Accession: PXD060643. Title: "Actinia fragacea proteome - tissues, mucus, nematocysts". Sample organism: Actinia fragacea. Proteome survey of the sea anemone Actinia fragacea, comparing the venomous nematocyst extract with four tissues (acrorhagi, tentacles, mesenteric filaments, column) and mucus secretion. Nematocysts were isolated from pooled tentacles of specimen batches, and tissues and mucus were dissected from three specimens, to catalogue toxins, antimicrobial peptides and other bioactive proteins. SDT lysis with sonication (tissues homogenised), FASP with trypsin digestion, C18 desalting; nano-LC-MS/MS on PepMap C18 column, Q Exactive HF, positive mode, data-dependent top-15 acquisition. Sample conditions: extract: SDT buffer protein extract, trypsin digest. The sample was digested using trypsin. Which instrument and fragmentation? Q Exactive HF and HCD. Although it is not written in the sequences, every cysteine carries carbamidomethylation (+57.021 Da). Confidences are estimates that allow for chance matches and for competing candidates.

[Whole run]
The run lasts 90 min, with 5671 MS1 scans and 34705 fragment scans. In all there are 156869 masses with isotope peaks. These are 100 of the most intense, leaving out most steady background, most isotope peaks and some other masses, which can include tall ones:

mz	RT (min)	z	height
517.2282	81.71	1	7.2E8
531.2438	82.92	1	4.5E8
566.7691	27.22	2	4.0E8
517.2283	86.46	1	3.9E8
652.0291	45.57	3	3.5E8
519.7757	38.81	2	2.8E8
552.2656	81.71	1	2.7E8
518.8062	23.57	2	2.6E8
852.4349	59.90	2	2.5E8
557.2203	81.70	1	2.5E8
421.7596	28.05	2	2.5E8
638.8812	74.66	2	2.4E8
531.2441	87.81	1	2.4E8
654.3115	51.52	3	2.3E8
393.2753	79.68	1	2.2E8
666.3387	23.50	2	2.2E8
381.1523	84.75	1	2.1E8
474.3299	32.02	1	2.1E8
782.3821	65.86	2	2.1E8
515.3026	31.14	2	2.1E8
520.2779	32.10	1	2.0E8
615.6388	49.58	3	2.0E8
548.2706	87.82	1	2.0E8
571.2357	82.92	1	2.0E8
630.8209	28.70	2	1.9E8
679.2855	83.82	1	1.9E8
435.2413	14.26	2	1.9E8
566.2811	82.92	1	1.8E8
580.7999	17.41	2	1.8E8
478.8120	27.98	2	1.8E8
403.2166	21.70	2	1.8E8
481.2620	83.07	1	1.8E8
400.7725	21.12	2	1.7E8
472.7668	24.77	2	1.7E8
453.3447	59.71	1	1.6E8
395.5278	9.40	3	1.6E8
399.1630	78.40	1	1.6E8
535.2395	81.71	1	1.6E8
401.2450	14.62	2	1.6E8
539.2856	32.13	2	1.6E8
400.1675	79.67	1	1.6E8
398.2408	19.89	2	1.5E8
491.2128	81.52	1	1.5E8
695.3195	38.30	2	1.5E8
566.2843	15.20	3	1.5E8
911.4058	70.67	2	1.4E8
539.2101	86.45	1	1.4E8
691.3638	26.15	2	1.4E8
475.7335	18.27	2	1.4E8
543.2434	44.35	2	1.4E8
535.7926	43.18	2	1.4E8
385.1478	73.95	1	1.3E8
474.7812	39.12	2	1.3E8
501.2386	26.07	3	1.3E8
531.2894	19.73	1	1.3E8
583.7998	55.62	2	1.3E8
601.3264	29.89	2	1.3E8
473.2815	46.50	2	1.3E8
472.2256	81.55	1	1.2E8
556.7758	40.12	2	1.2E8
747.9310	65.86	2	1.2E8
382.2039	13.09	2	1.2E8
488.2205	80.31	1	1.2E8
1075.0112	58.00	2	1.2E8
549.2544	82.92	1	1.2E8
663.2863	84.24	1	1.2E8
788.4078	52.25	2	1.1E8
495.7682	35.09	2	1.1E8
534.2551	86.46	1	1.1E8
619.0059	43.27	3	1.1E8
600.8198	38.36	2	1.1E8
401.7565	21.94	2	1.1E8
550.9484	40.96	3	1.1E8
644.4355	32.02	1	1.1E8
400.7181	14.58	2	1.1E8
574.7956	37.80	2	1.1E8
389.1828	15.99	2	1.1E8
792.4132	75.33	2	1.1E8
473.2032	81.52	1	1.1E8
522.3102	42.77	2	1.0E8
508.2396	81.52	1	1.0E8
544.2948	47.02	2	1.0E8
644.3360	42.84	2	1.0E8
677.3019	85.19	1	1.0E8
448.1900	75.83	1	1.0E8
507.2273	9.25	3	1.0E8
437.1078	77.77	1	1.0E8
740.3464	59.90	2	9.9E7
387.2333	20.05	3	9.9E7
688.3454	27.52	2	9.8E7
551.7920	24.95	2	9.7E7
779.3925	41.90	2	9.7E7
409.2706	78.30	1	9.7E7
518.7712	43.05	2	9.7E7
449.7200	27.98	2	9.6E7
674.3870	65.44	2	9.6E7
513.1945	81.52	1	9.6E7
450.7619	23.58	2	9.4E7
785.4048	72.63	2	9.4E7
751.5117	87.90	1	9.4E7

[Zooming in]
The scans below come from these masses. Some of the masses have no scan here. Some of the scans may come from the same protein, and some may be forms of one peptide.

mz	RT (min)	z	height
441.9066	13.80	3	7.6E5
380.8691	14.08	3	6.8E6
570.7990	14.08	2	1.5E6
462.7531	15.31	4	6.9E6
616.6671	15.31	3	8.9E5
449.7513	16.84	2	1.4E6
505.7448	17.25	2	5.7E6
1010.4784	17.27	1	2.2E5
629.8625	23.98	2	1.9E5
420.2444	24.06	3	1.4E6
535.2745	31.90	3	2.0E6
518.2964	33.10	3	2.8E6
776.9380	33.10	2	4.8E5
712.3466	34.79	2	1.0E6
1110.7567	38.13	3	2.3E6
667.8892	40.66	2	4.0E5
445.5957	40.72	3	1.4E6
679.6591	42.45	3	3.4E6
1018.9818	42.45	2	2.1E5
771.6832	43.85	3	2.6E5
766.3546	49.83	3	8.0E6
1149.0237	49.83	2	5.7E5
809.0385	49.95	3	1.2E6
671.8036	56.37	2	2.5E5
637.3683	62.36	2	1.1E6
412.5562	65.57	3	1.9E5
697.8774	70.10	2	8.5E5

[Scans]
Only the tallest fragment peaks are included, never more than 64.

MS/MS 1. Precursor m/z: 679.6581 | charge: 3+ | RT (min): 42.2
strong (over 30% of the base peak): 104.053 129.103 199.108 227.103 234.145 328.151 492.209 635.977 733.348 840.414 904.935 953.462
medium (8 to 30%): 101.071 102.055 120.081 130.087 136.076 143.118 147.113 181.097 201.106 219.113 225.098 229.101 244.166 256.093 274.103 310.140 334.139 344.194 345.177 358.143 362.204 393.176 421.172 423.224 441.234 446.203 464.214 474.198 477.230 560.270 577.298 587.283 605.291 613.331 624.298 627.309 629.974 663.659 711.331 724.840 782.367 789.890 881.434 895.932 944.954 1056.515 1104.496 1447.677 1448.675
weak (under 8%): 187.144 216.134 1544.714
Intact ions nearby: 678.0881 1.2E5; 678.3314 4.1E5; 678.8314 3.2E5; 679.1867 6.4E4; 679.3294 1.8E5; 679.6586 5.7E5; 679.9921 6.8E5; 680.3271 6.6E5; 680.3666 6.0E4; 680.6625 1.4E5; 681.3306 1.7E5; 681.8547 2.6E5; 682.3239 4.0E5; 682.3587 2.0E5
Possible sequences: {"MPETLPDRSEVASFDQSK": "99%"}
Peak identities: 733.348 is y13(2+), 104.053 is immonium M, 840.414 is y15(2+), 904.935 is y16(2+), 953.462 is y17(2+), 227.103 is internal PE, 129.103 is y1-H2O, 635.977 is y17(3+), 199.108 is internal PE-CO, 234.145 is y2, 328.151 is internal PET, 789.890 is y14(2+), 147.113 is y1, 120.081 is immonium F, 345.177 is y3-NH3, 358.143 is b3, 362.204 is y3, 782.367 is y7, 711.331 is y6, 310.140 is internal PET-H2O, 201.106 is a2, 895.932 is y16-H2O(2+), 130.087 is y1-NH3, 627.309 is y11(2+), 477.230 is y4, 344.194 is y3-H2O, 229.101 is b2, 624.298 is y5, 101.071 is immonium Q, 421.172 is internal ASFD, 1448.675 is y13-NH3, 1447.677 is y13-H2O, 102.055 is immonium E, 724.840 is y13-NH3(2+), 441.234 is internal PETL, 944.954 is y17-NH3(2+), 881.434 is y8, 216.134 is y2-H2O

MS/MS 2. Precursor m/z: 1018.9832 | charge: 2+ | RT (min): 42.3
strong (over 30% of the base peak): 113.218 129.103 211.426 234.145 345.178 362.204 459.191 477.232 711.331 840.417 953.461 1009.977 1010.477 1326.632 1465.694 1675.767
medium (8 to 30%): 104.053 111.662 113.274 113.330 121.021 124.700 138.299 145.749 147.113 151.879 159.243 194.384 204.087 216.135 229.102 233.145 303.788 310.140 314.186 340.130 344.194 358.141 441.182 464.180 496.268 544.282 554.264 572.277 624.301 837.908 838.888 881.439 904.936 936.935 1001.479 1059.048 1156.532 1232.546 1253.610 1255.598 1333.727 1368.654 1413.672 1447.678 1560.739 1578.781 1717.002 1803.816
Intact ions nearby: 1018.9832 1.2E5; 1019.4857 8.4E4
Same neutral mass as scan 1, at another charge and at about the same time. Recurring here: that scan's y3, y4, y5, y6, y8, y15(2+), y16(2+) and y17(2+).
Possible sequences: {"MPETLPDRSEVASFDQSK": "99%"}
Peak identities: 1010.477 is y9, 1675.767 is b15, 1465.694 is y13, 234.145 is y2, 953.461 is y17(2+), 711.331 is y6, 477.232 is y4, 129.103 is y1-H2O, 362.204 is y3, 345.178 is y3-NH3, 1009.977 is precursor-H2O(2+), 840.417 is y15(2+), 459.191 is b4, 1326.632 is b12, 1447.678 is y13-H2O, 544.282 is a5, 344.194 is y3-H2O, 147.113 is y1, 881.439 is y8, 1255.598 is b11, 1156.532 is b10, 358.141 is b3, 1803.816 is b16, 1560.739 is b14, 624.301 is y5, 572.277 is b5, 904.936 is y16(2+), 1253.610 is y11, 216.135 is y2-H2O, 554.264 is b5-H2O, 1413.672 is b13, 104.053 is immonium M, 1368.654 is y12, 229.102 is b2, 1578.781 is y14, 441.182 is b4-H2O, 340.130 is b3-H2O, 936.935 is b17-H2O(2+)

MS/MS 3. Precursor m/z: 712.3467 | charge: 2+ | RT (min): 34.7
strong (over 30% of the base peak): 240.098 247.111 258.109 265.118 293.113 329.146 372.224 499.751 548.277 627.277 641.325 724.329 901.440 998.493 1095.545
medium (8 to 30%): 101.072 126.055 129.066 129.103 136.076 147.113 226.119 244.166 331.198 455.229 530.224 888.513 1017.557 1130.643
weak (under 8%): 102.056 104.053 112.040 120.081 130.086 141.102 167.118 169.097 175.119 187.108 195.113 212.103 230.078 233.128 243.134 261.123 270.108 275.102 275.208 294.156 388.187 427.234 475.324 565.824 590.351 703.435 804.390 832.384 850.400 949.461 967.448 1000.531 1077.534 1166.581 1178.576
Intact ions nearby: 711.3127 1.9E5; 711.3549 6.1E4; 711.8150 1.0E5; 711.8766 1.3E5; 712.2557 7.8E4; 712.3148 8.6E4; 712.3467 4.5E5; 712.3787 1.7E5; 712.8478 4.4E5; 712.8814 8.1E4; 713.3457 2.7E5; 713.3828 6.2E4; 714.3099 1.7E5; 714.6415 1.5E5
Possible sequences: {"[+42.0106]-SQAPPPYPGDPQK": "99%"}
Peak identities: 240.098 is b2-H2O, 258.109 is b2, 1095.545 is y10, 372.224 is y3, 641.325 is y6, 499.751 is y9(2+), 998.493 is y9, 627.277 is internal PPYPGD, 548.277 is y10(2+), 329.146 is b3, 901.440 is y8, 129.103 is y1-H2O, 147.113 is y1, 136.076 is immonium Y, 455.229 is internal PPPY, 226.119 is internal PQ, 101.072 is immonium Q, 530.224 is internal PYPGD, 261.123 is internal PY, 130.086 is y1-NH3, 195.113 is internal PP, 270.108 is internal PGD, 233.128 is internal PY-CO, 141.102 is internal AP-CO, 102.056 is a1, 804.390 is y7, 169.097 is internal AP, 1166.581 is y11, 1077.534 is y10-H2O, 167.118 is internal PP-CO

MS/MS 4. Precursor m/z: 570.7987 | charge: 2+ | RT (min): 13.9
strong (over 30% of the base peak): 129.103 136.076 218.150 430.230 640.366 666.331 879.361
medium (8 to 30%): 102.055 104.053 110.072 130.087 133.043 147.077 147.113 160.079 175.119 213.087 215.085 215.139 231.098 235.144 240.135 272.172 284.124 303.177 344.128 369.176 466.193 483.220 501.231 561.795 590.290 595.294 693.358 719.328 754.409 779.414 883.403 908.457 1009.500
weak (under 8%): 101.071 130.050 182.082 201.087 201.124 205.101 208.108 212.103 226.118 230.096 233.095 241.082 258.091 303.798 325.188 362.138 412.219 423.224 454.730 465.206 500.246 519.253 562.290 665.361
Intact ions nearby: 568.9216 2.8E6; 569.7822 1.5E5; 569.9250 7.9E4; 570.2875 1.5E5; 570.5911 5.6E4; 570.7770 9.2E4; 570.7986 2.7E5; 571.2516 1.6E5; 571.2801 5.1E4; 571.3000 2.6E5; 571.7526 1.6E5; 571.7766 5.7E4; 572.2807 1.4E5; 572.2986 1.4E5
Possible sequences: {"EEKNPLPDAK": "99%"}
Peak identities: 129.103 is y1-H2O, 430.230 is y4, 218.150 is y2, 640.366 is y6, 147.113 is y1, 754.409 is y7, 483.220 is b4-H2O, 130.087 is y1-NH3, 231.098 is a2, 102.055 is a1, 501.231 is b4, 693.358 is b6-H2O, 561.795 is precursor-H2O(2+), 284.124 is internal PDA, 369.176 is b3-H2O, 412.219 is y4-H2O, 562.290 is precursor-NH3(2+), 201.124 is y2-NH3, 423.224 is internal PLPD, 241.082 is b2-H2O, 325.188 is internal NPL

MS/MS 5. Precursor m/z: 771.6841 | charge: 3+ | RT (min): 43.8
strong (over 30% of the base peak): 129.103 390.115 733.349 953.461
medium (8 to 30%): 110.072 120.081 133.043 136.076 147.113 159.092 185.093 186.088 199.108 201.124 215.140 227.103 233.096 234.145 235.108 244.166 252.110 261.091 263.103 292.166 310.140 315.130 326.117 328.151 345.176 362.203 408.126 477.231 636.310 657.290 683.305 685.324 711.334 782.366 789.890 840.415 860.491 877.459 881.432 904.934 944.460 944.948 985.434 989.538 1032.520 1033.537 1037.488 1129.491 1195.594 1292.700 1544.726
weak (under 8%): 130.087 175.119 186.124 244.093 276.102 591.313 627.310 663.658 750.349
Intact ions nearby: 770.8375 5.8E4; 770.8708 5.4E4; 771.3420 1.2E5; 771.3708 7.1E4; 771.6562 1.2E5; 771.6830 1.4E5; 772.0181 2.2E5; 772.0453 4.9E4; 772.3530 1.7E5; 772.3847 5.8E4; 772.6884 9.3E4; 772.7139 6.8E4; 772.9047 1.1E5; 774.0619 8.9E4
Compared with scan 1, the neutral mass is about 276.08 Da heavier. The peaks in common include that scan's y7, y8, y11(2+), y13(2+), y14(2+), y15(2+), y16(2+) and y17(2+).
Possible sequences: {"EMM[+15.9949]PETLPDRSEVASFDQSK": "98%"}
Peak identities: 953.461 is y17(2+), 733.349 is y13(2+), 390.115 is b3-H2O, 129.103 is y1-H2O, 840.415 is y15(2+), 147.113 is y1, 408.126 is b3, 227.103 is internal PE, 944.948 is y17-NH3(2+), 789.890 is y14(2+), 234.145 is y2, 328.151 is internal PET, 120.081 is immonium F, 261.091 is b2, 310.140 is internal PET-H2O, 362.203 is y3, 944.460 is y17-H2O(2+), 233.096 is a2, 782.366 is y7, 345.176 is y3-NH3, 263.103 is internal FD, 711.334 is y6, 215.140 is internal TL, 199.108 is internal PE-CO, 881.432 is y8, 904.934 is y16(2+), 477.231 is y4, 235.108 is internal SF, 130.087 is y1-NH3, 627.310 is y11(2+), 750.349 is precursor-CH4SO(3+), 244.093 is internal DQ

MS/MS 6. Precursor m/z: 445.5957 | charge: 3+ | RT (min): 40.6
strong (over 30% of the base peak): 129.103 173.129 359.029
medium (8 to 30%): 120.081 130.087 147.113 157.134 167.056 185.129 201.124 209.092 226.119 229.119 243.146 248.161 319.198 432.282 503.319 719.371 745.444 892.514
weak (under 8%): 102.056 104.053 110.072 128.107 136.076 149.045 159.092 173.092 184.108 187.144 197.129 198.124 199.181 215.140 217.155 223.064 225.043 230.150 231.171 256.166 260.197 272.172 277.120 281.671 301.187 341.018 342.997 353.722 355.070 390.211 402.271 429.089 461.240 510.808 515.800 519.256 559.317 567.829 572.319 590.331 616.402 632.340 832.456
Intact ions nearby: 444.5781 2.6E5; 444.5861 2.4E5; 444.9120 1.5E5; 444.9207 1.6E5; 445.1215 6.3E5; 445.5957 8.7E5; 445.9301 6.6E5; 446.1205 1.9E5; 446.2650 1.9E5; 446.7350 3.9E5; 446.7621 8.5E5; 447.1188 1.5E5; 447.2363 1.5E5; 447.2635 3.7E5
Possible sequences: {"SLNKFELAIATK": "99%"}
Peak identities: 173.129 is a2, 129.103 is y1-H2O, 319.198 is y3, 201.124 is b2, 248.161 is y2, 147.113 is y1, 503.319 is y5, 120.081 is immonium F, 892.514 is y8, 432.282 is y4, 719.371 is b6, 185.129 is internal LA, 745.444 is y7, 157.134 is internal LA-CO, 130.087 is y1-NH3, 243.146 is internal NK, 616.402 is y6, 102.056 is immonium E, 230.150 is y2-H2O, 510.808 is y9(2+), 559.317 is y10-NH3(2+), 590.331 is b5, 256.166 is internal AIA, 390.211 is internal NKF, 461.240 is internal FELA, 301.187 is y3-H2O, 567.829 is y10(2+), 519.256 is internal NKFE, 173.092 is internal AT, 572.319 is b5-H2O, 832.456 is b7, 277.120 is internal FE

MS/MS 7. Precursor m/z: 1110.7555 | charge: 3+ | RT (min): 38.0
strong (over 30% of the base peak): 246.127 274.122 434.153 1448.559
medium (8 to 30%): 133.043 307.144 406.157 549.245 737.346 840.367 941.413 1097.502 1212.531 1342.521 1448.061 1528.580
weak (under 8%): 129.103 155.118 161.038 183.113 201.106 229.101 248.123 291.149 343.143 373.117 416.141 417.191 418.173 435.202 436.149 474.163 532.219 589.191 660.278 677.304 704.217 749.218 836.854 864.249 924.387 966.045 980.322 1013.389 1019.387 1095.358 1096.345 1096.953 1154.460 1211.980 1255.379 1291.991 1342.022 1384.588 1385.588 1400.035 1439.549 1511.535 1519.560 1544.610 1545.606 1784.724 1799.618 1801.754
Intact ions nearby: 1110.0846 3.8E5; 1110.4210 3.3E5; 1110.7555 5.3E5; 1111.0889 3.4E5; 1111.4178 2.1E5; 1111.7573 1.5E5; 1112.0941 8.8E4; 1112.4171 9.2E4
Possible sequences: not identified

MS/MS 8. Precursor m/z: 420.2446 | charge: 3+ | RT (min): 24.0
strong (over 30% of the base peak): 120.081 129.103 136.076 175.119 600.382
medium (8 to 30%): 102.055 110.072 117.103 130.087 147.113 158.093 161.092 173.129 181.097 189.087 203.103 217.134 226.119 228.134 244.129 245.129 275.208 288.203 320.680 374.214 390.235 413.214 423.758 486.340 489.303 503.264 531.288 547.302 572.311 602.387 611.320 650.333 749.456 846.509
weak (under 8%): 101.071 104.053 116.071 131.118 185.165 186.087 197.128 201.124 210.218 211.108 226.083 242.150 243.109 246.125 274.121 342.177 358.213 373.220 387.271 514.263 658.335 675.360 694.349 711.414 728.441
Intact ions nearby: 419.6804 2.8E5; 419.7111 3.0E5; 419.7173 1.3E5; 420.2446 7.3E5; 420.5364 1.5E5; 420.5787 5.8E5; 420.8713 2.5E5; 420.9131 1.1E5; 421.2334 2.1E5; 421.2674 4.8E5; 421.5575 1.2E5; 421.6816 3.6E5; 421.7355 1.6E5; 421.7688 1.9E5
Possible sequences: {"VQNAPFIVDKK": "99%"}
Peak identities: 120.081 is immonium F, 129.103 is y1-H2O, 275.208 is y2, 147.113 is y1, 489.303 is y4, 413.214 is b4, 846.509 is y7, 602.387 is y5, 423.758 is y7(2+), 228.134 is b2, 390.235 is y3, 130.087 is y1-NH3, 572.311 is internal PFIVD, 749.456 is y6, 101.071 is immonium Q, 358.213 is internal PFI, 342.177 is b3, 211.108 is b2-NH3

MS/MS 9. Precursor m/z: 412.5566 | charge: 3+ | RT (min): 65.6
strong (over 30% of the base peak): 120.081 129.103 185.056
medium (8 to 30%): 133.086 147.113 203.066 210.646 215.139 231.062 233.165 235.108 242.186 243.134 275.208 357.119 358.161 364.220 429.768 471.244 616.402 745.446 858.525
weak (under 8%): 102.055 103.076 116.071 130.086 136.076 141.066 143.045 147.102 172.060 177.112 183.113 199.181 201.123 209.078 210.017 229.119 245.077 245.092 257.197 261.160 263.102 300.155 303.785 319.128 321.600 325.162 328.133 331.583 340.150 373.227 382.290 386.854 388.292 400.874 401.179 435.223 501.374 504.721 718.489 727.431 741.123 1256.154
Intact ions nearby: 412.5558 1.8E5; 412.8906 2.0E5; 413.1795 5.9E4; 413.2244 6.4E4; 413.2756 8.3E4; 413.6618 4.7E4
Possible sequences: {"DDFLEDLIKK": "99%"}
Peak identities: 120.081 is immonium F, 129.103 is y1-H2O, 203.066 is a2, 233.165 is internal FL-CO, 745.446 is y6, 275.208 is y2, 358.161 is internal LED, 616.402 is y5, 364.220 is y6-H2O(2+), 147.113 is y1, 231.062 is b2, 235.108 is internal DF-CO, 243.134 is internal LE, 215.139 is internal LE-CO, 858.525 is y7, 429.768 is y7(2+), 242.186 is internal IK, 471.244 is internal LEDL, 261.160 is internal FL, 501.374 is y4, 130.086 is y1-NH3, 388.292 is y3, 245.077 is internal ED, 102.055 is immonium E, 727.431 is y6-H2O, 201.123 is internal DL-CO, 373.227 is y6(2+), 263.102 is internal DF, 257.197 is y2-H2O, 340.150 is internal LED-H2O, 229.119 is internal DL

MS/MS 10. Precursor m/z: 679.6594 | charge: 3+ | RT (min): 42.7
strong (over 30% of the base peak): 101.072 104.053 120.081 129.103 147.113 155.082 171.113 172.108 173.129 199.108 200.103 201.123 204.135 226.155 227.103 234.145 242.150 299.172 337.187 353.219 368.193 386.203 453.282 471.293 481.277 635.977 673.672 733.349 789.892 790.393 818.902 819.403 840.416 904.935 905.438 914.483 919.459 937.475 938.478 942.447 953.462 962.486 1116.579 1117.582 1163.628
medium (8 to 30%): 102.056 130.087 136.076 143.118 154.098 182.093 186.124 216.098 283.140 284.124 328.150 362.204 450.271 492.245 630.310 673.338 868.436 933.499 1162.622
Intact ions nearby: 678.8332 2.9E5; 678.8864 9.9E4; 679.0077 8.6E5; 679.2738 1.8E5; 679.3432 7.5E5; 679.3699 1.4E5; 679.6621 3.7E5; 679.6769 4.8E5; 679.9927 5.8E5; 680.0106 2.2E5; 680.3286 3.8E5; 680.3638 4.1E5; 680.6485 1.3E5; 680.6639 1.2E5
Same precursor as scan 1. The peaks in common include that scan's y2, y3, y13(2+), y14(2+), y15(2+), y16(2+), y17(2+) and y17(3+).
Possible sequences: {"MPETLPDRSEVASFDQSK": "90%"}
Peak identities: 120.081 is immonium F, 129.103 is y1-H2O, 733.349 is y13(2+), 104.053 is immonium M, 840.416 is y15(2+), 101.072 is immonium Q, 905.438 is y16(2+) isotope, 953.462 is y17(2+), 904.935 is y16(2+), 147.113 is y1, 635.977 is y17(3+), 790.393 is y14(2+) isotope, 234.145 is y2, 789.892 is y14(2+), 130.087 is y1-NH3, 328.150 is internal PET, 362.204 is y3, 102.056 is immonium E

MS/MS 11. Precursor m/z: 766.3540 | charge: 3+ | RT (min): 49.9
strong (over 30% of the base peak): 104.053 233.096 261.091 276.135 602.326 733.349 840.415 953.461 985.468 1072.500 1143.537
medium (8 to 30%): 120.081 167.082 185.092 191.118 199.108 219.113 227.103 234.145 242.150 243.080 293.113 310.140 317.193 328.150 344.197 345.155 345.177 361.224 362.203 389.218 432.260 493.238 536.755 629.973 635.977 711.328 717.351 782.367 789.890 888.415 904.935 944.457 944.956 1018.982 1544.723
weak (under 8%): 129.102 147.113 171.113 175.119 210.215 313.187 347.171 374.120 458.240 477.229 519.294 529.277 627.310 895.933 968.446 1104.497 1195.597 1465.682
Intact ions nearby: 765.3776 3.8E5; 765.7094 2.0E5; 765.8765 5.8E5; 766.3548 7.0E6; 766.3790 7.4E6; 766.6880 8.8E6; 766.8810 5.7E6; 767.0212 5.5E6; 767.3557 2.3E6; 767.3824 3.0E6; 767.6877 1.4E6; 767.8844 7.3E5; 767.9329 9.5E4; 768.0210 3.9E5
Relative to scan 5, the neutral mass is about 15.99 Da lighter. Recurring here: scan 5's y6, y7, y11(2+), y13(2+), y14(2+), y15(2+), y16(2+) and y17(2+).
Possible sequences: {"EMMPETLPDRSEVASFDQSK": "99%"}
Peak identities: 953.461 is y17(2+), 261.091 is b2, 233.096 is a2, 733.349 is y13(2+), 840.415 is y15(2+), 104.053 is immonium M, 635.977 is y17(3+), 227.103 is internal PE, 904.935 is y16(2+), 328.150 is internal PET, 789.890 is y14(2+), 199.108 is internal PE-CO, 234.145 is y2, 310.140 is internal PET-H2O, 1018.982 is y18(2+), 782.367 is y7, 362.203 is y3, 944.956 is y17-NH3(2+), 711.328 is y6, 243.080 is b2-H2O, 120.081 is immonium F, 345.177 is y3-NH3, 944.457 is y17-H2O(2+), 1465.682 is y13, 627.310 is y11(2+), 477.229 is y4, 374.120 is b3-H2O, 147.113 is y1, 129.102 is y1-H2O, 895.933 is y16-H2O(2+), 171.113 is internal VA

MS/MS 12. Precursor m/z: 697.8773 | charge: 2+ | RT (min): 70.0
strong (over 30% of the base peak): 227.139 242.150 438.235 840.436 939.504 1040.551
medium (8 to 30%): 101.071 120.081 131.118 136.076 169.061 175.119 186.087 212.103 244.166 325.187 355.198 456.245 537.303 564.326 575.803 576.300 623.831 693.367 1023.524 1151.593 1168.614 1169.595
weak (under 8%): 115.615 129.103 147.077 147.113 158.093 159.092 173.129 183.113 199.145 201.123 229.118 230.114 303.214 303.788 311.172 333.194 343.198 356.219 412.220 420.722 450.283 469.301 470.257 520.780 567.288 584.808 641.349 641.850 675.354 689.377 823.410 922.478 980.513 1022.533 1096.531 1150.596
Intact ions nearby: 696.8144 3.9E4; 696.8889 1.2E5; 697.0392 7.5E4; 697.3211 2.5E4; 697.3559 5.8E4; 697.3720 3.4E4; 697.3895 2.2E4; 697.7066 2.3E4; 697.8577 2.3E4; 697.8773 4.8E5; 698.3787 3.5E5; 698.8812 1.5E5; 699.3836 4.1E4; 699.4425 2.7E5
Possible sequences: {"[+42.0106]-ALQTVFENFKR": "99%"}
Peak identities: 1040.551 is y8, 840.436 is y6, 939.504 is y7, 227.139 is b2, 242.150 is internal LQ, 438.235 is b4-H2O, 1168.614 is y9, 175.119 is y1, 693.367 is y5, 101.071 is immonium Q, 564.326 is y4, 576.300 is y9-NH3(2+), 575.803 is y9-H2O(2+), 212.103 is internal QT-H2O, 456.245 is b4, 120.081 is immonium F, 1151.593 is y9-NH3, 355.198 is b3, 537.303 is b5-H2O, 325.187 is internal LQT-H2O, 1023.524 is y8-NH3, 470.257 is y7(2+), 584.808 is y9(2+), 230.114 is internal QT, 201.123 is internal TV, 343.198 is internal LQT, 520.780 is y8(2+), 1150.596 is y9-H2O, 823.410 is y6-NH3, 420.722 is y6(2+), 922.478 is y7-NH3, 158.093 is y1-NH3, 450.283 is y3, 173.129 is internal TV-CO, 303.214 is y2, 1022.533 is y8-H2O, 183.113 is internal TV-H2O, 641.349 is y10(2+), 199.145 is a2, 675.354 is y5-H2O

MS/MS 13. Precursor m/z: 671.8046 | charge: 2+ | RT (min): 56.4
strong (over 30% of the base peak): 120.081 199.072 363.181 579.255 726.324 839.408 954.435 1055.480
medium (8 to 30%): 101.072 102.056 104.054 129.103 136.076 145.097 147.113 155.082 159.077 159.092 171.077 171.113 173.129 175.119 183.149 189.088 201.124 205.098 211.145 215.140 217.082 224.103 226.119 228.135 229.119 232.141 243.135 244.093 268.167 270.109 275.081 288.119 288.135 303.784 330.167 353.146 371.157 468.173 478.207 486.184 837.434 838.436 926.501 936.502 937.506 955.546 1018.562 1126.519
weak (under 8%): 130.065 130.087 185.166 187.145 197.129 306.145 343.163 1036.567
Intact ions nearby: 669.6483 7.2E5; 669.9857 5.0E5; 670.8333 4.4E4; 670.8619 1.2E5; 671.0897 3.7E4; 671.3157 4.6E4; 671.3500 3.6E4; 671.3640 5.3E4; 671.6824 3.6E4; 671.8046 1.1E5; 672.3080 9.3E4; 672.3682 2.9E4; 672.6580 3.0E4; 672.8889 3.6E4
Possible sequences: {"ESATDIFTDMGR": "99%"}
Peak identities: 726.324 is y6, 954.435 is y8, 839.408 is y7, 120.081 is immonium F, 363.181 is y3, 1055.480 is y9, 199.072 is b2-H2O, 579.255 is y5, 270.109 is b3-H2O, 201.124 is internal DI-CO, 217.082 is b2, 102.056 is a1, 175.119 is y1, 486.184 is b5-H2O, 1126.519 is y10, 189.088 is a2, 229.119 is internal DI, 288.119 is b3, 232.141 is y2, 478.207 is y4, 159.077 is internal SA, 330.167 is internal TDI, 371.157 is b4-H2O, 104.054 is immonium M

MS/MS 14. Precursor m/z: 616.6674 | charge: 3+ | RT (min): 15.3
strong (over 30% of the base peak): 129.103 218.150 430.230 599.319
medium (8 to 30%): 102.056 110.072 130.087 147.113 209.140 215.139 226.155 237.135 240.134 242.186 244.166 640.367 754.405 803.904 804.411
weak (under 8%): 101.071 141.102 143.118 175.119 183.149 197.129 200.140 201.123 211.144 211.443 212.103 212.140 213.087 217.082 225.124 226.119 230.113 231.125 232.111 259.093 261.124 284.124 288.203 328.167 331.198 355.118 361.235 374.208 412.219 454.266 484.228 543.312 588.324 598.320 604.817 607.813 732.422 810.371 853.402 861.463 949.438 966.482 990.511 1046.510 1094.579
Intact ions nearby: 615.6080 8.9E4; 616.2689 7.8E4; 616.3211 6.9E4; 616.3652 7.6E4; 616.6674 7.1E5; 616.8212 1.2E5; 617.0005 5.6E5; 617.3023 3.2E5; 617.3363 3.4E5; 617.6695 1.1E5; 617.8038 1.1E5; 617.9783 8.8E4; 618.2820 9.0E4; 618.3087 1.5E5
Against scan 4, the neutral mass is about 707.40 Da heavier. Recurring here: that scan's y1, y2, y4, y6 and y7.
Possible sequences: {"LKHVETEEKNPLPDAK": "99%"}
Peak identities: 129.103 is y1-H2O, 218.150 is y2, 430.230 is y4, 640.367 is y6, 147.113 is y1, 110.072 is immonium H, 130.087 is y1-NH3, 754.405 is y7, 102.056 is immonium E, 242.186 is b2, 804.411 is y14(2+) isotope, 803.904 is y14(2+), 284.124 is internal PDA, 201.123 is y2-NH3, 200.140 is y2-H2O, 361.235 is b3-H2O, 543.312 is y5, 1094.579 is b9, 966.482 is b8, 604.817 is b10(2+), 412.219 is y4-H2O

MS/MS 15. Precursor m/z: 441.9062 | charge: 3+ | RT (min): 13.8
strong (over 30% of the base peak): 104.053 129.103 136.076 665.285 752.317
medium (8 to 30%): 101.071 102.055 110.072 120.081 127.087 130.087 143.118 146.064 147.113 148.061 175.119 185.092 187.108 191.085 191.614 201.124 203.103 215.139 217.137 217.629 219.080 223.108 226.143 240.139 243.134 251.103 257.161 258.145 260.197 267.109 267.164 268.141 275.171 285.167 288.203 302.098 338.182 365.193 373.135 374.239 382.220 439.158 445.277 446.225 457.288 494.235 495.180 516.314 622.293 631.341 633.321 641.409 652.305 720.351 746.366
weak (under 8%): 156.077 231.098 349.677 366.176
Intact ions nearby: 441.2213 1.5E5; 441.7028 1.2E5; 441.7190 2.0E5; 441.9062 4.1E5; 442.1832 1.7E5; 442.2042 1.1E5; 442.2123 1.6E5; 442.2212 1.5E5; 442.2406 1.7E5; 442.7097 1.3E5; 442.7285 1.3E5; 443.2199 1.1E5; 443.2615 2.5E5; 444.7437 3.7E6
Possible sequences: {"QRPPVDDAAVQK": "99%"}
Peak identities: 129.103 is y1-H2O, 382.220 is b3, 147.113 is y1, 258.145 is y2-NH3, 285.167 is b2, 365.193 is b3-NH3, 101.071 is a1, 746.366 is y7, 268.141 is b2-NH3, 275.171 is y2, 130.087 is y1-NH3, 257.161 is y2-H2O, 373.135 is internal DDAA, 445.277 is y4, 240.139 is b4(2+), 191.614 is b3(2+), 302.098 is internal DDA, 374.239 is y3, 516.314 is y5, 631.341 is y6, 338.182 is b6-H2O(2+)

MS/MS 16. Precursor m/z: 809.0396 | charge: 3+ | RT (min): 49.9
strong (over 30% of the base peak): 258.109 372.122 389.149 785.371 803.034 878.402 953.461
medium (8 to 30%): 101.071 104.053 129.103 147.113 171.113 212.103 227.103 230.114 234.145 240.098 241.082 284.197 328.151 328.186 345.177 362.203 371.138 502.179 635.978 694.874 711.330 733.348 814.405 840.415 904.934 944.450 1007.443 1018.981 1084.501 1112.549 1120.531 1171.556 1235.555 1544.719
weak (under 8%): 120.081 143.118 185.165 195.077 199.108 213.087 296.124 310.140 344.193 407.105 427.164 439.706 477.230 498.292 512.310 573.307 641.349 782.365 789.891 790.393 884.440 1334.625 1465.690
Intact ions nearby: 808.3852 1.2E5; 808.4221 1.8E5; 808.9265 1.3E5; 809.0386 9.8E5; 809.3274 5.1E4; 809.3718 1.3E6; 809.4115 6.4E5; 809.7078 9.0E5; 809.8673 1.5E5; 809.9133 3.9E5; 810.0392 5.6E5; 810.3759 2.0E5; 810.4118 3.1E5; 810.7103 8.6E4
Compared with scan 11, this peptide measures about 128.06 Da heavier. Shared peaks include scan 11's y7, y13, y13(2+), y14(2+), y15(2+), y16(2+), y17(2+) and y18(2+). Shifted by that mass: scan 11's b2 to 389.149 (b3 here).
Possible sequences: {"QEMMPETLPDRSEVASFDQSK": "99%"}
Peak identities: 953.461 is y17(2+), 372.122 is b3-NH3, 803.034 is precursor-H2O(3+), 389.149 is b3, 258.109 is b2, 104.053 is immonium M, 733.348 is y13(2+), 840.415 is y15(2+), 171.113 is internal VA, 1084.501 is y19(2+), 371.138 is b3-H2O, 234.145 is y2, 240.098 is b2-H2O, 230.114 is a2, 1018.981 is y18(2+), 502.179 is b4-H2O, 129.103 is y1-H2O, 362.203 is y3, 328.151 is internal PET, 101.071 is a1, 904.934 is y16(2+), 345.177 is y3-NH3, 227.103 is internal PE, 711.330 is y6, 241.082 is b2-NH3, 147.113 is y1, 944.450 is y17-H2O(2+), 310.140 is internal PET-H2O, 1465.690 is y13, 782.365 is y7, 477.230 is y4, 790.393 is y14(2+) isotope, 143.118 is internal VA-CO, 789.891 is y14(2+), 344.193 is y3-H2O, 120.081 is immonium F, 213.087 is internal PD, 199.108 is internal PE-CO

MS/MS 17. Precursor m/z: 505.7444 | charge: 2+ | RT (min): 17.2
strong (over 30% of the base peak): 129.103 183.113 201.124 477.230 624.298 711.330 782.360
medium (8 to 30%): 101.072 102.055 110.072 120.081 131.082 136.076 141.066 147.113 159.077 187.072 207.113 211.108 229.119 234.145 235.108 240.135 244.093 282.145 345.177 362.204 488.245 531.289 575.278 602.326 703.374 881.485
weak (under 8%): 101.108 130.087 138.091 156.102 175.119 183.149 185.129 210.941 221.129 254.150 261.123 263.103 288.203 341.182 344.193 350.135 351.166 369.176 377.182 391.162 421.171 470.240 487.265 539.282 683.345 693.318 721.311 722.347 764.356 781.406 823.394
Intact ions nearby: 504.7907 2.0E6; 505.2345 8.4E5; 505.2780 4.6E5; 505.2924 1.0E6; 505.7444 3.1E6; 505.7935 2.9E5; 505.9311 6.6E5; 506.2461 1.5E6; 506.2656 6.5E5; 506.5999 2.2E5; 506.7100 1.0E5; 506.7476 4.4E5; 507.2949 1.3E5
Compared with scan 2, this peptide measures about 1026.48 Da lighter. Shared peaks include scan 2's y1, y2, y3, y4, y5 and y6. Moved by the same mass: that scan's b11 to 229.119 (b2 here).
Possible sequences: {"EVASFDQSK": "99%"}
Peak identities: 201.124 is a2, 129.103 is y1-H2O, 711.330 is y6, 624.298 is y5, 477.230 is y4, 120.081 is immonium F, 159.077 is internal AS, 234.145 is y2, 345.177 is y3-NH3, 362.204 is y3, 211.108 is b2-H2O, 131.082 is internal AS-CO, 229.119 is b2, 147.113 is y1, 101.072 is immonium Q, 207.113 is internal SF-CO, 102.055 is a1, 282.145 is b3-H2O, 235.108 is internal SF, 244.093 is internal DQ, 141.066 is internal AS-H2O, 369.176 is b4-H2O, 130.087 is y1-NH3, 344.193 is y3-H2O, 764.356 is y7-H2O, 350.135 is internal SFD, 263.103 is internal FD, 391.162 is internal FDQ, 421.171 is internal ASFD, 693.318 is y6-H2O, 101.108 is immonium K

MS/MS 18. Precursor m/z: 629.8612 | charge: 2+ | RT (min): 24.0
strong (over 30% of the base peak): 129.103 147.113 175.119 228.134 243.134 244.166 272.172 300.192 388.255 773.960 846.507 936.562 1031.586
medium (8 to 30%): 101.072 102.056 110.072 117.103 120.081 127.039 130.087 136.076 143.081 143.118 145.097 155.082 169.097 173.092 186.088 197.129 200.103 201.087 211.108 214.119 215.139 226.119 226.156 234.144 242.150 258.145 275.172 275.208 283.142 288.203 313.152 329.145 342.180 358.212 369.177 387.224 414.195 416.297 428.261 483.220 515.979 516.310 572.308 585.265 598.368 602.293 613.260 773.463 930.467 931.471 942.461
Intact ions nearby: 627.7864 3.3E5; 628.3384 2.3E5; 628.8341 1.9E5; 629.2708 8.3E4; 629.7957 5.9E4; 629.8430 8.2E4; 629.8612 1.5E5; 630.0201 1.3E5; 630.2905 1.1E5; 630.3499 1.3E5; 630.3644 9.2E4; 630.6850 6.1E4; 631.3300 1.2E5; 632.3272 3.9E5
The same neutral mass as scan 8, at another charge and at about the same time. The peaks in common include scan 8's b2, b3, y1, y2 and y7.
Possible sequences: {"VQNAPFIVDKK": "99%"}
Peak identities: 129.103 is y1-H2O, 228.134 is b2, 846.507 is y7, 1031.586 is y9, 147.113 is y1, 101.072 is immonium Q, 120.081 is immonium F, 342.180 is b3, 211.108 is b2-NH3, 275.208 is y2, 130.087 is y1-NH3

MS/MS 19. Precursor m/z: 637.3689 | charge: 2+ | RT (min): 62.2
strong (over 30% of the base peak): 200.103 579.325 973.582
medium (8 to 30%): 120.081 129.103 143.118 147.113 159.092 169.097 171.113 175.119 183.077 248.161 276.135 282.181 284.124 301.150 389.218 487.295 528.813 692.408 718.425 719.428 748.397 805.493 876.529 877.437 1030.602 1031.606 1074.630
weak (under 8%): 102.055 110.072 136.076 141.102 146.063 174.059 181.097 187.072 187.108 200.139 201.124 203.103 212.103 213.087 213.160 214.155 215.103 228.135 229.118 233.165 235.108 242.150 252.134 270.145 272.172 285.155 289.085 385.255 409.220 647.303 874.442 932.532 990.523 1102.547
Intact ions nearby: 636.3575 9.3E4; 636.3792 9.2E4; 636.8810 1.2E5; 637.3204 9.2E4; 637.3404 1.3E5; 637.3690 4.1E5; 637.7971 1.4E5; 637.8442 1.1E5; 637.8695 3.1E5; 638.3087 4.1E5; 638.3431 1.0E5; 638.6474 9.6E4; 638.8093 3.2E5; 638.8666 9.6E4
Possible sequences: {"AQTPAILGLSFR": "99%"}
Peak identities: 973.582 is y9, 200.103 is b2, 579.325 is y5, 1074.630 is y10, 120.081 is immonium F, 692.408 is y6, 805.493 is y7, 183.077 is b2-NH3, 876.529 is y8, 301.150 is b3, 169.097 is internal PA, 282.181 is internal PAI, 143.118 is internal LG-CO, 175.119 is y1, 487.295 is y9(2+), 171.113 is internal LG, 528.813 is y10-H2O(2+), 284.124 is b3-NH3, 201.124 is internal LS, 252.134 is internal TPA-H2O, 270.145 is internal TPA, 409.220 is y3, 235.108 is internal SF, 141.102 is internal PA-CO

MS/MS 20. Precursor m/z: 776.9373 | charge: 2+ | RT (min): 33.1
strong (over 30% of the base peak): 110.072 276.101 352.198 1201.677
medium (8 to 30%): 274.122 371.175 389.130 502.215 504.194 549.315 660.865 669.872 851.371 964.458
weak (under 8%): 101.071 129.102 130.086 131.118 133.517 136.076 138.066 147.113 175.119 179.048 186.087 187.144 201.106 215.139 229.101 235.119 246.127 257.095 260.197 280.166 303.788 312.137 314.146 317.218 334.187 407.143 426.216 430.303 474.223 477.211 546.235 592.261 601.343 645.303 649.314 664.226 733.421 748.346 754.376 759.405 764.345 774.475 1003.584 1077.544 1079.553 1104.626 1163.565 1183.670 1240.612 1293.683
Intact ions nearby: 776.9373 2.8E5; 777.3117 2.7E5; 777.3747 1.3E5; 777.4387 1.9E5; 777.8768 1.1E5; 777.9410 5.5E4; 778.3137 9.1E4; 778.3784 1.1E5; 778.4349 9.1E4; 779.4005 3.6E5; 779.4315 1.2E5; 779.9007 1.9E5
Possible sequences: {"TLHPTTQGTSVLGIK": "99%"}
Peak identities: 1201.677 is y12, 352.198 is b3, 110.072 is immonium H, 669.872 is y13(2+), 660.865 is y13-H2O(2+), 129.102 is y1-H2O, 101.071 is immonium Q, 147.113 is y1, 601.343 is y12(2+), 334.187 is b3-H2O, 317.218 is y3, 1104.626 is y11, 1003.584 is y10, 774.475 is y8, 130.086 is y1-NH3, 430.303 is y4, 1183.670 is y12-H2O, 1293.683 is b13, 187.144 is a2, 260.197 is y2, 215.139 is b2
Likely also present: ANQYLLSDAQDTSK, charge 2, m/z 777.38; its peaks: 186.087 is b2, 314.146 is b3, 477.211 is b4, 649.314 is y6, 764.345 is y7, 851.371 is y8, 964.458 is y9, 1077.544 is y10, 1240.612 is y11

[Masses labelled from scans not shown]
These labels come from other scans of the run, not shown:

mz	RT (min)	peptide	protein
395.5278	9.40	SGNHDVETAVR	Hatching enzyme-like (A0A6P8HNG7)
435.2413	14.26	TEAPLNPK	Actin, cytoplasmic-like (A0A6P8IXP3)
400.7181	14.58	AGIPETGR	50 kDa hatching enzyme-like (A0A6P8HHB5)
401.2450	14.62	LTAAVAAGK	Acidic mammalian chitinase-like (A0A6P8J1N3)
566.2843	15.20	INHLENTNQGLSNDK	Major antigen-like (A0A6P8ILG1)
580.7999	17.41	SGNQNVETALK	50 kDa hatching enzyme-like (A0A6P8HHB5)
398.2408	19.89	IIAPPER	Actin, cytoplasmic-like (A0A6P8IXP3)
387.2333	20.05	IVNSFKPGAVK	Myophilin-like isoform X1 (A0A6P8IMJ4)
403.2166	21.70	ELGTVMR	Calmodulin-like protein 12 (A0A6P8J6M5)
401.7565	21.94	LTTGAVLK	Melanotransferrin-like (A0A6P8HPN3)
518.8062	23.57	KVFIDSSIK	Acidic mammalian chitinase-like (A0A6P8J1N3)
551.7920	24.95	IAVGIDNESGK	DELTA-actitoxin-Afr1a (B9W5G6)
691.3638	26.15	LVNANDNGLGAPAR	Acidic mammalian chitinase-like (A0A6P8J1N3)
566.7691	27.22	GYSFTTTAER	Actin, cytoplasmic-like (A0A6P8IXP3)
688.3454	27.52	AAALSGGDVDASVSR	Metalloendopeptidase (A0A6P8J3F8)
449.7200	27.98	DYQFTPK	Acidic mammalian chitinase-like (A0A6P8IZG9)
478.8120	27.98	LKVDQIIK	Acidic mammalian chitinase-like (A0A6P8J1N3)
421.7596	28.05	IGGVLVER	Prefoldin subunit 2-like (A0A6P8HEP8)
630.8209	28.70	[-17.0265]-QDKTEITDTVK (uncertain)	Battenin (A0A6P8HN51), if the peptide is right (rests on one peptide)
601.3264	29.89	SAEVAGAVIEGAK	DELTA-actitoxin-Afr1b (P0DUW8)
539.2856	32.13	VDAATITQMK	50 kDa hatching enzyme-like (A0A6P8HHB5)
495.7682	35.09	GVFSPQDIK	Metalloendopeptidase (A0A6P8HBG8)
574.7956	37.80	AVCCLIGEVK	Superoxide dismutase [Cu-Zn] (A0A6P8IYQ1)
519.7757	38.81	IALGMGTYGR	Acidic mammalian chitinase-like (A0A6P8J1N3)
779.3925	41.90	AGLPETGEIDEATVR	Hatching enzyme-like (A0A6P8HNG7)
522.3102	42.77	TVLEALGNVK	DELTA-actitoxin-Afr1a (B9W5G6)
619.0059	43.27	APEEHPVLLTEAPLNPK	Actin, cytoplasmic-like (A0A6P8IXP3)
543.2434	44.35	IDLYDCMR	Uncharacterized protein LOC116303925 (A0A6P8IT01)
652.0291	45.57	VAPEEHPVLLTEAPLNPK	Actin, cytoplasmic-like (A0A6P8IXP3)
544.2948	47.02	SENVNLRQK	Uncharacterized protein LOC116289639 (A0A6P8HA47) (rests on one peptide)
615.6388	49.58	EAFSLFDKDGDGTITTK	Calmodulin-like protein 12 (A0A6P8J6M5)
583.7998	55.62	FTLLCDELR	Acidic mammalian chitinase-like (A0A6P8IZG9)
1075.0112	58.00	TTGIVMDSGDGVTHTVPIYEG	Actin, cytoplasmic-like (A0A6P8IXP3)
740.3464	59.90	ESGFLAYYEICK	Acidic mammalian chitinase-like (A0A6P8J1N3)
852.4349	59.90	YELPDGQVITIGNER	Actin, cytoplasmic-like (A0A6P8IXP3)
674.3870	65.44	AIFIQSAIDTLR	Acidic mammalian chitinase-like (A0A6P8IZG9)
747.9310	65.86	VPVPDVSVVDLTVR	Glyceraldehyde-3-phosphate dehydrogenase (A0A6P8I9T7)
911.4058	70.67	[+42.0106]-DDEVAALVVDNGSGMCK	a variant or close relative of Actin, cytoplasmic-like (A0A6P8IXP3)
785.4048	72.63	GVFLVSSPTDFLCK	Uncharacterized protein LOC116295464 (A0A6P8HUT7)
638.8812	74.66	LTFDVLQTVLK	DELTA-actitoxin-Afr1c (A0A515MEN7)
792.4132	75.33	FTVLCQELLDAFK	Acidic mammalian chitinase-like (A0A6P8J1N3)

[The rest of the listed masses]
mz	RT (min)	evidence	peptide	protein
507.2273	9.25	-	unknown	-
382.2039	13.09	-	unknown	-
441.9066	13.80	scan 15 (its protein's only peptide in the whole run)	QRPPVDDAAVQK	2-oxoglutarate-dependent dioxygenase gloC-like (A0A6P8JBI7) (rests on one peptide)
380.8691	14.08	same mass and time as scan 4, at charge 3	EEKNPLPDAK	Microtubule-associated protein futsch-like (A0A6P8ICI1)
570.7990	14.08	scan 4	EEKNPLPDAK	Microtubule-associated protein futsch-like (A0A6P8ICI1)
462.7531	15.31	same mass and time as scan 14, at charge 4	LKHVETEEKNPLPDAK	Microtubule-associated protein futsch-like (A0A6P8ICI1)
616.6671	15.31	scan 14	LKHVETEEKNPLPDAK	Microtubule-associated protein futsch-like (A0A6P8ICI1)
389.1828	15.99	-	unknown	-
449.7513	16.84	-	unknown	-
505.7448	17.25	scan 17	EVASFDQSK	Microtubule-associated protein futsch-like (A0A6P8ICI1)
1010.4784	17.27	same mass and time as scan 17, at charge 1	EVASFDQSK	Microtubule-associated protein futsch-like (A0A6P8ICI1)
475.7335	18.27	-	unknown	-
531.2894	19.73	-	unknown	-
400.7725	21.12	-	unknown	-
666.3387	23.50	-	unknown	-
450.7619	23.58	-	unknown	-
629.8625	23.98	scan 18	VQNAPFIVDKK	Uncharacterized protein LOC116294985 (A0A6P8I0Y9)
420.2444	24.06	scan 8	VQNAPFIVDKK	Uncharacterized protein LOC116294985 (A0A6P8I0Y9)
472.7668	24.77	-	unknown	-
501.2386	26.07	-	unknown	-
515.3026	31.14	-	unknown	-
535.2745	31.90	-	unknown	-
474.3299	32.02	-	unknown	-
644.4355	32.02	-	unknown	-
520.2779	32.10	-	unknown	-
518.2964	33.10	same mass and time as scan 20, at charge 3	TLHPTTQGTSVLGIK	Proteasome subunit beta (A0A6P8J431)
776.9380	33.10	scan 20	TLHPTTQGTSVLGIK	Proteasome subunit beta (A0A6P8J431)
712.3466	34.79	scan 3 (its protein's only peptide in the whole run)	[+42.0106]-SQAPPPYPGDPQK	Cell death-inducing p53-target protein 1 homolog (A0A6P8HUX7) (rests on one peptide)
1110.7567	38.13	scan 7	unknown	-
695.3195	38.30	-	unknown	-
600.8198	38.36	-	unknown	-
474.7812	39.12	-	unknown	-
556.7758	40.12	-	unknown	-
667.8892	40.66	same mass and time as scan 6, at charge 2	SLNKFELAIATK	Proteasome subunit beta (A0A6P8J431)
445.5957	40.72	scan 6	SLNKFELAIATK	Proteasome subunit beta (A0A6P8J431)
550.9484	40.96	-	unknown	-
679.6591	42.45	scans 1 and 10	MPETLPDRSEVASFDQSK	Microtubule-associated protein futsch-like (A0A6P8ICI1)
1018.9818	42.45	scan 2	MPETLPDRSEVASFDQSK	Microtubule-associated protein futsch-like (A0A6P8ICI1)
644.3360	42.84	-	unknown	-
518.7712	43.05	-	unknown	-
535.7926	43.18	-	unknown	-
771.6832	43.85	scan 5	EMM[+15.9949]PETLPDRSEVASFDQSK	Microtubule-associated protein futsch-like (A0A6P8ICI1)
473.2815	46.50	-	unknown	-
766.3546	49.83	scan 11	EMMPETLPDRSEVASFDQSK	Microtubule-associated protein futsch-like (A0A6P8ICI1)
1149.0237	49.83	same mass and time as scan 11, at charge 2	EMMPETLPDRSEVASFDQSK	Microtubule-associated protein futsch-like (A0A6P8ICI1)
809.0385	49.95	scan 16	QEMMPETLPDRSEVASFDQSK	Microtubule-associated protein futsch-like (A0A6P8ICI1)
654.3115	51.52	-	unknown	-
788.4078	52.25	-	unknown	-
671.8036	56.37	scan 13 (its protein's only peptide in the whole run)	ESATDIFTDMGR	Alpha-soluble NSF attachment protein-like (A0A6P8IBE6) (rests on one peptide)
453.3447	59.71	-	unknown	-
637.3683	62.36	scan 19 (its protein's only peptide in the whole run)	AQTPAILGLSFR	Elongin-B (A0A6P8H322) (rests on one peptide)
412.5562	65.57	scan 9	DDFLEDLIKK	Dual serine/threonine and tyrosine protein kinase (A0A6P8J227)
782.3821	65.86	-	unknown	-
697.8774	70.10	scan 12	[+42.0106]-ALQTVFENFKR	Dual serine/threonine and tyrosine protein kinase (A0A6P8J227)
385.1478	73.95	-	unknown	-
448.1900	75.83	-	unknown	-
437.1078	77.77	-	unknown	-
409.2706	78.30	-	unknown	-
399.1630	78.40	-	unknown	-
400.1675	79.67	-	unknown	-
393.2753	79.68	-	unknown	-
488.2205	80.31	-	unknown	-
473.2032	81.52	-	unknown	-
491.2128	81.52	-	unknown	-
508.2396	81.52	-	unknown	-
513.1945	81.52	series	probably an ethoxylated polymer, one of a series 44.026 Da apart in neutral mass	-
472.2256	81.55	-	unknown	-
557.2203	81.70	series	probably an ethoxylated polymer, one of a series 44.026 Da apart in neutral mass	-
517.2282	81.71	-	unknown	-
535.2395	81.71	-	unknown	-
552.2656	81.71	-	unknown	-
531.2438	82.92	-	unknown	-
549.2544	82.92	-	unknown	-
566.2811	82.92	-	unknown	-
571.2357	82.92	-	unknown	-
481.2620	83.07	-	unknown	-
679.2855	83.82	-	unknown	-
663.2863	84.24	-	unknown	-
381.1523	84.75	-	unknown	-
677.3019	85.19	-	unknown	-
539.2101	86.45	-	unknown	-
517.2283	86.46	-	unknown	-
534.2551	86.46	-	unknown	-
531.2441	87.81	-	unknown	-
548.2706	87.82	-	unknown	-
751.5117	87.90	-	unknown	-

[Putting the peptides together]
- Scans 1, 2, 4, 5, 10, 11, 14, 16 and 17: 6 peptides of Microtubule-associated protein futsch-like (LOC116298974, A0A6P8ICI1, Actinia tenebrosa). These scans cover residues 267-287 and 324-339 of its 348 residues.
- Scans 6 and 20: 2 peptides of Proteasome subunit beta (LOC116306406, A0A6P8J431, Actinia tenebrosa). These scans cover residues 44-58 and 226-237 of its 262 residues.
- Scans 9 and 12: 2 peptides of Dual serine/threonine and tyrosine protein kinase (LOC116307807, A0A6P8J227, Actinia tenebrosa). These scans cover residues 2-12 and 525-534 of its 960 residues.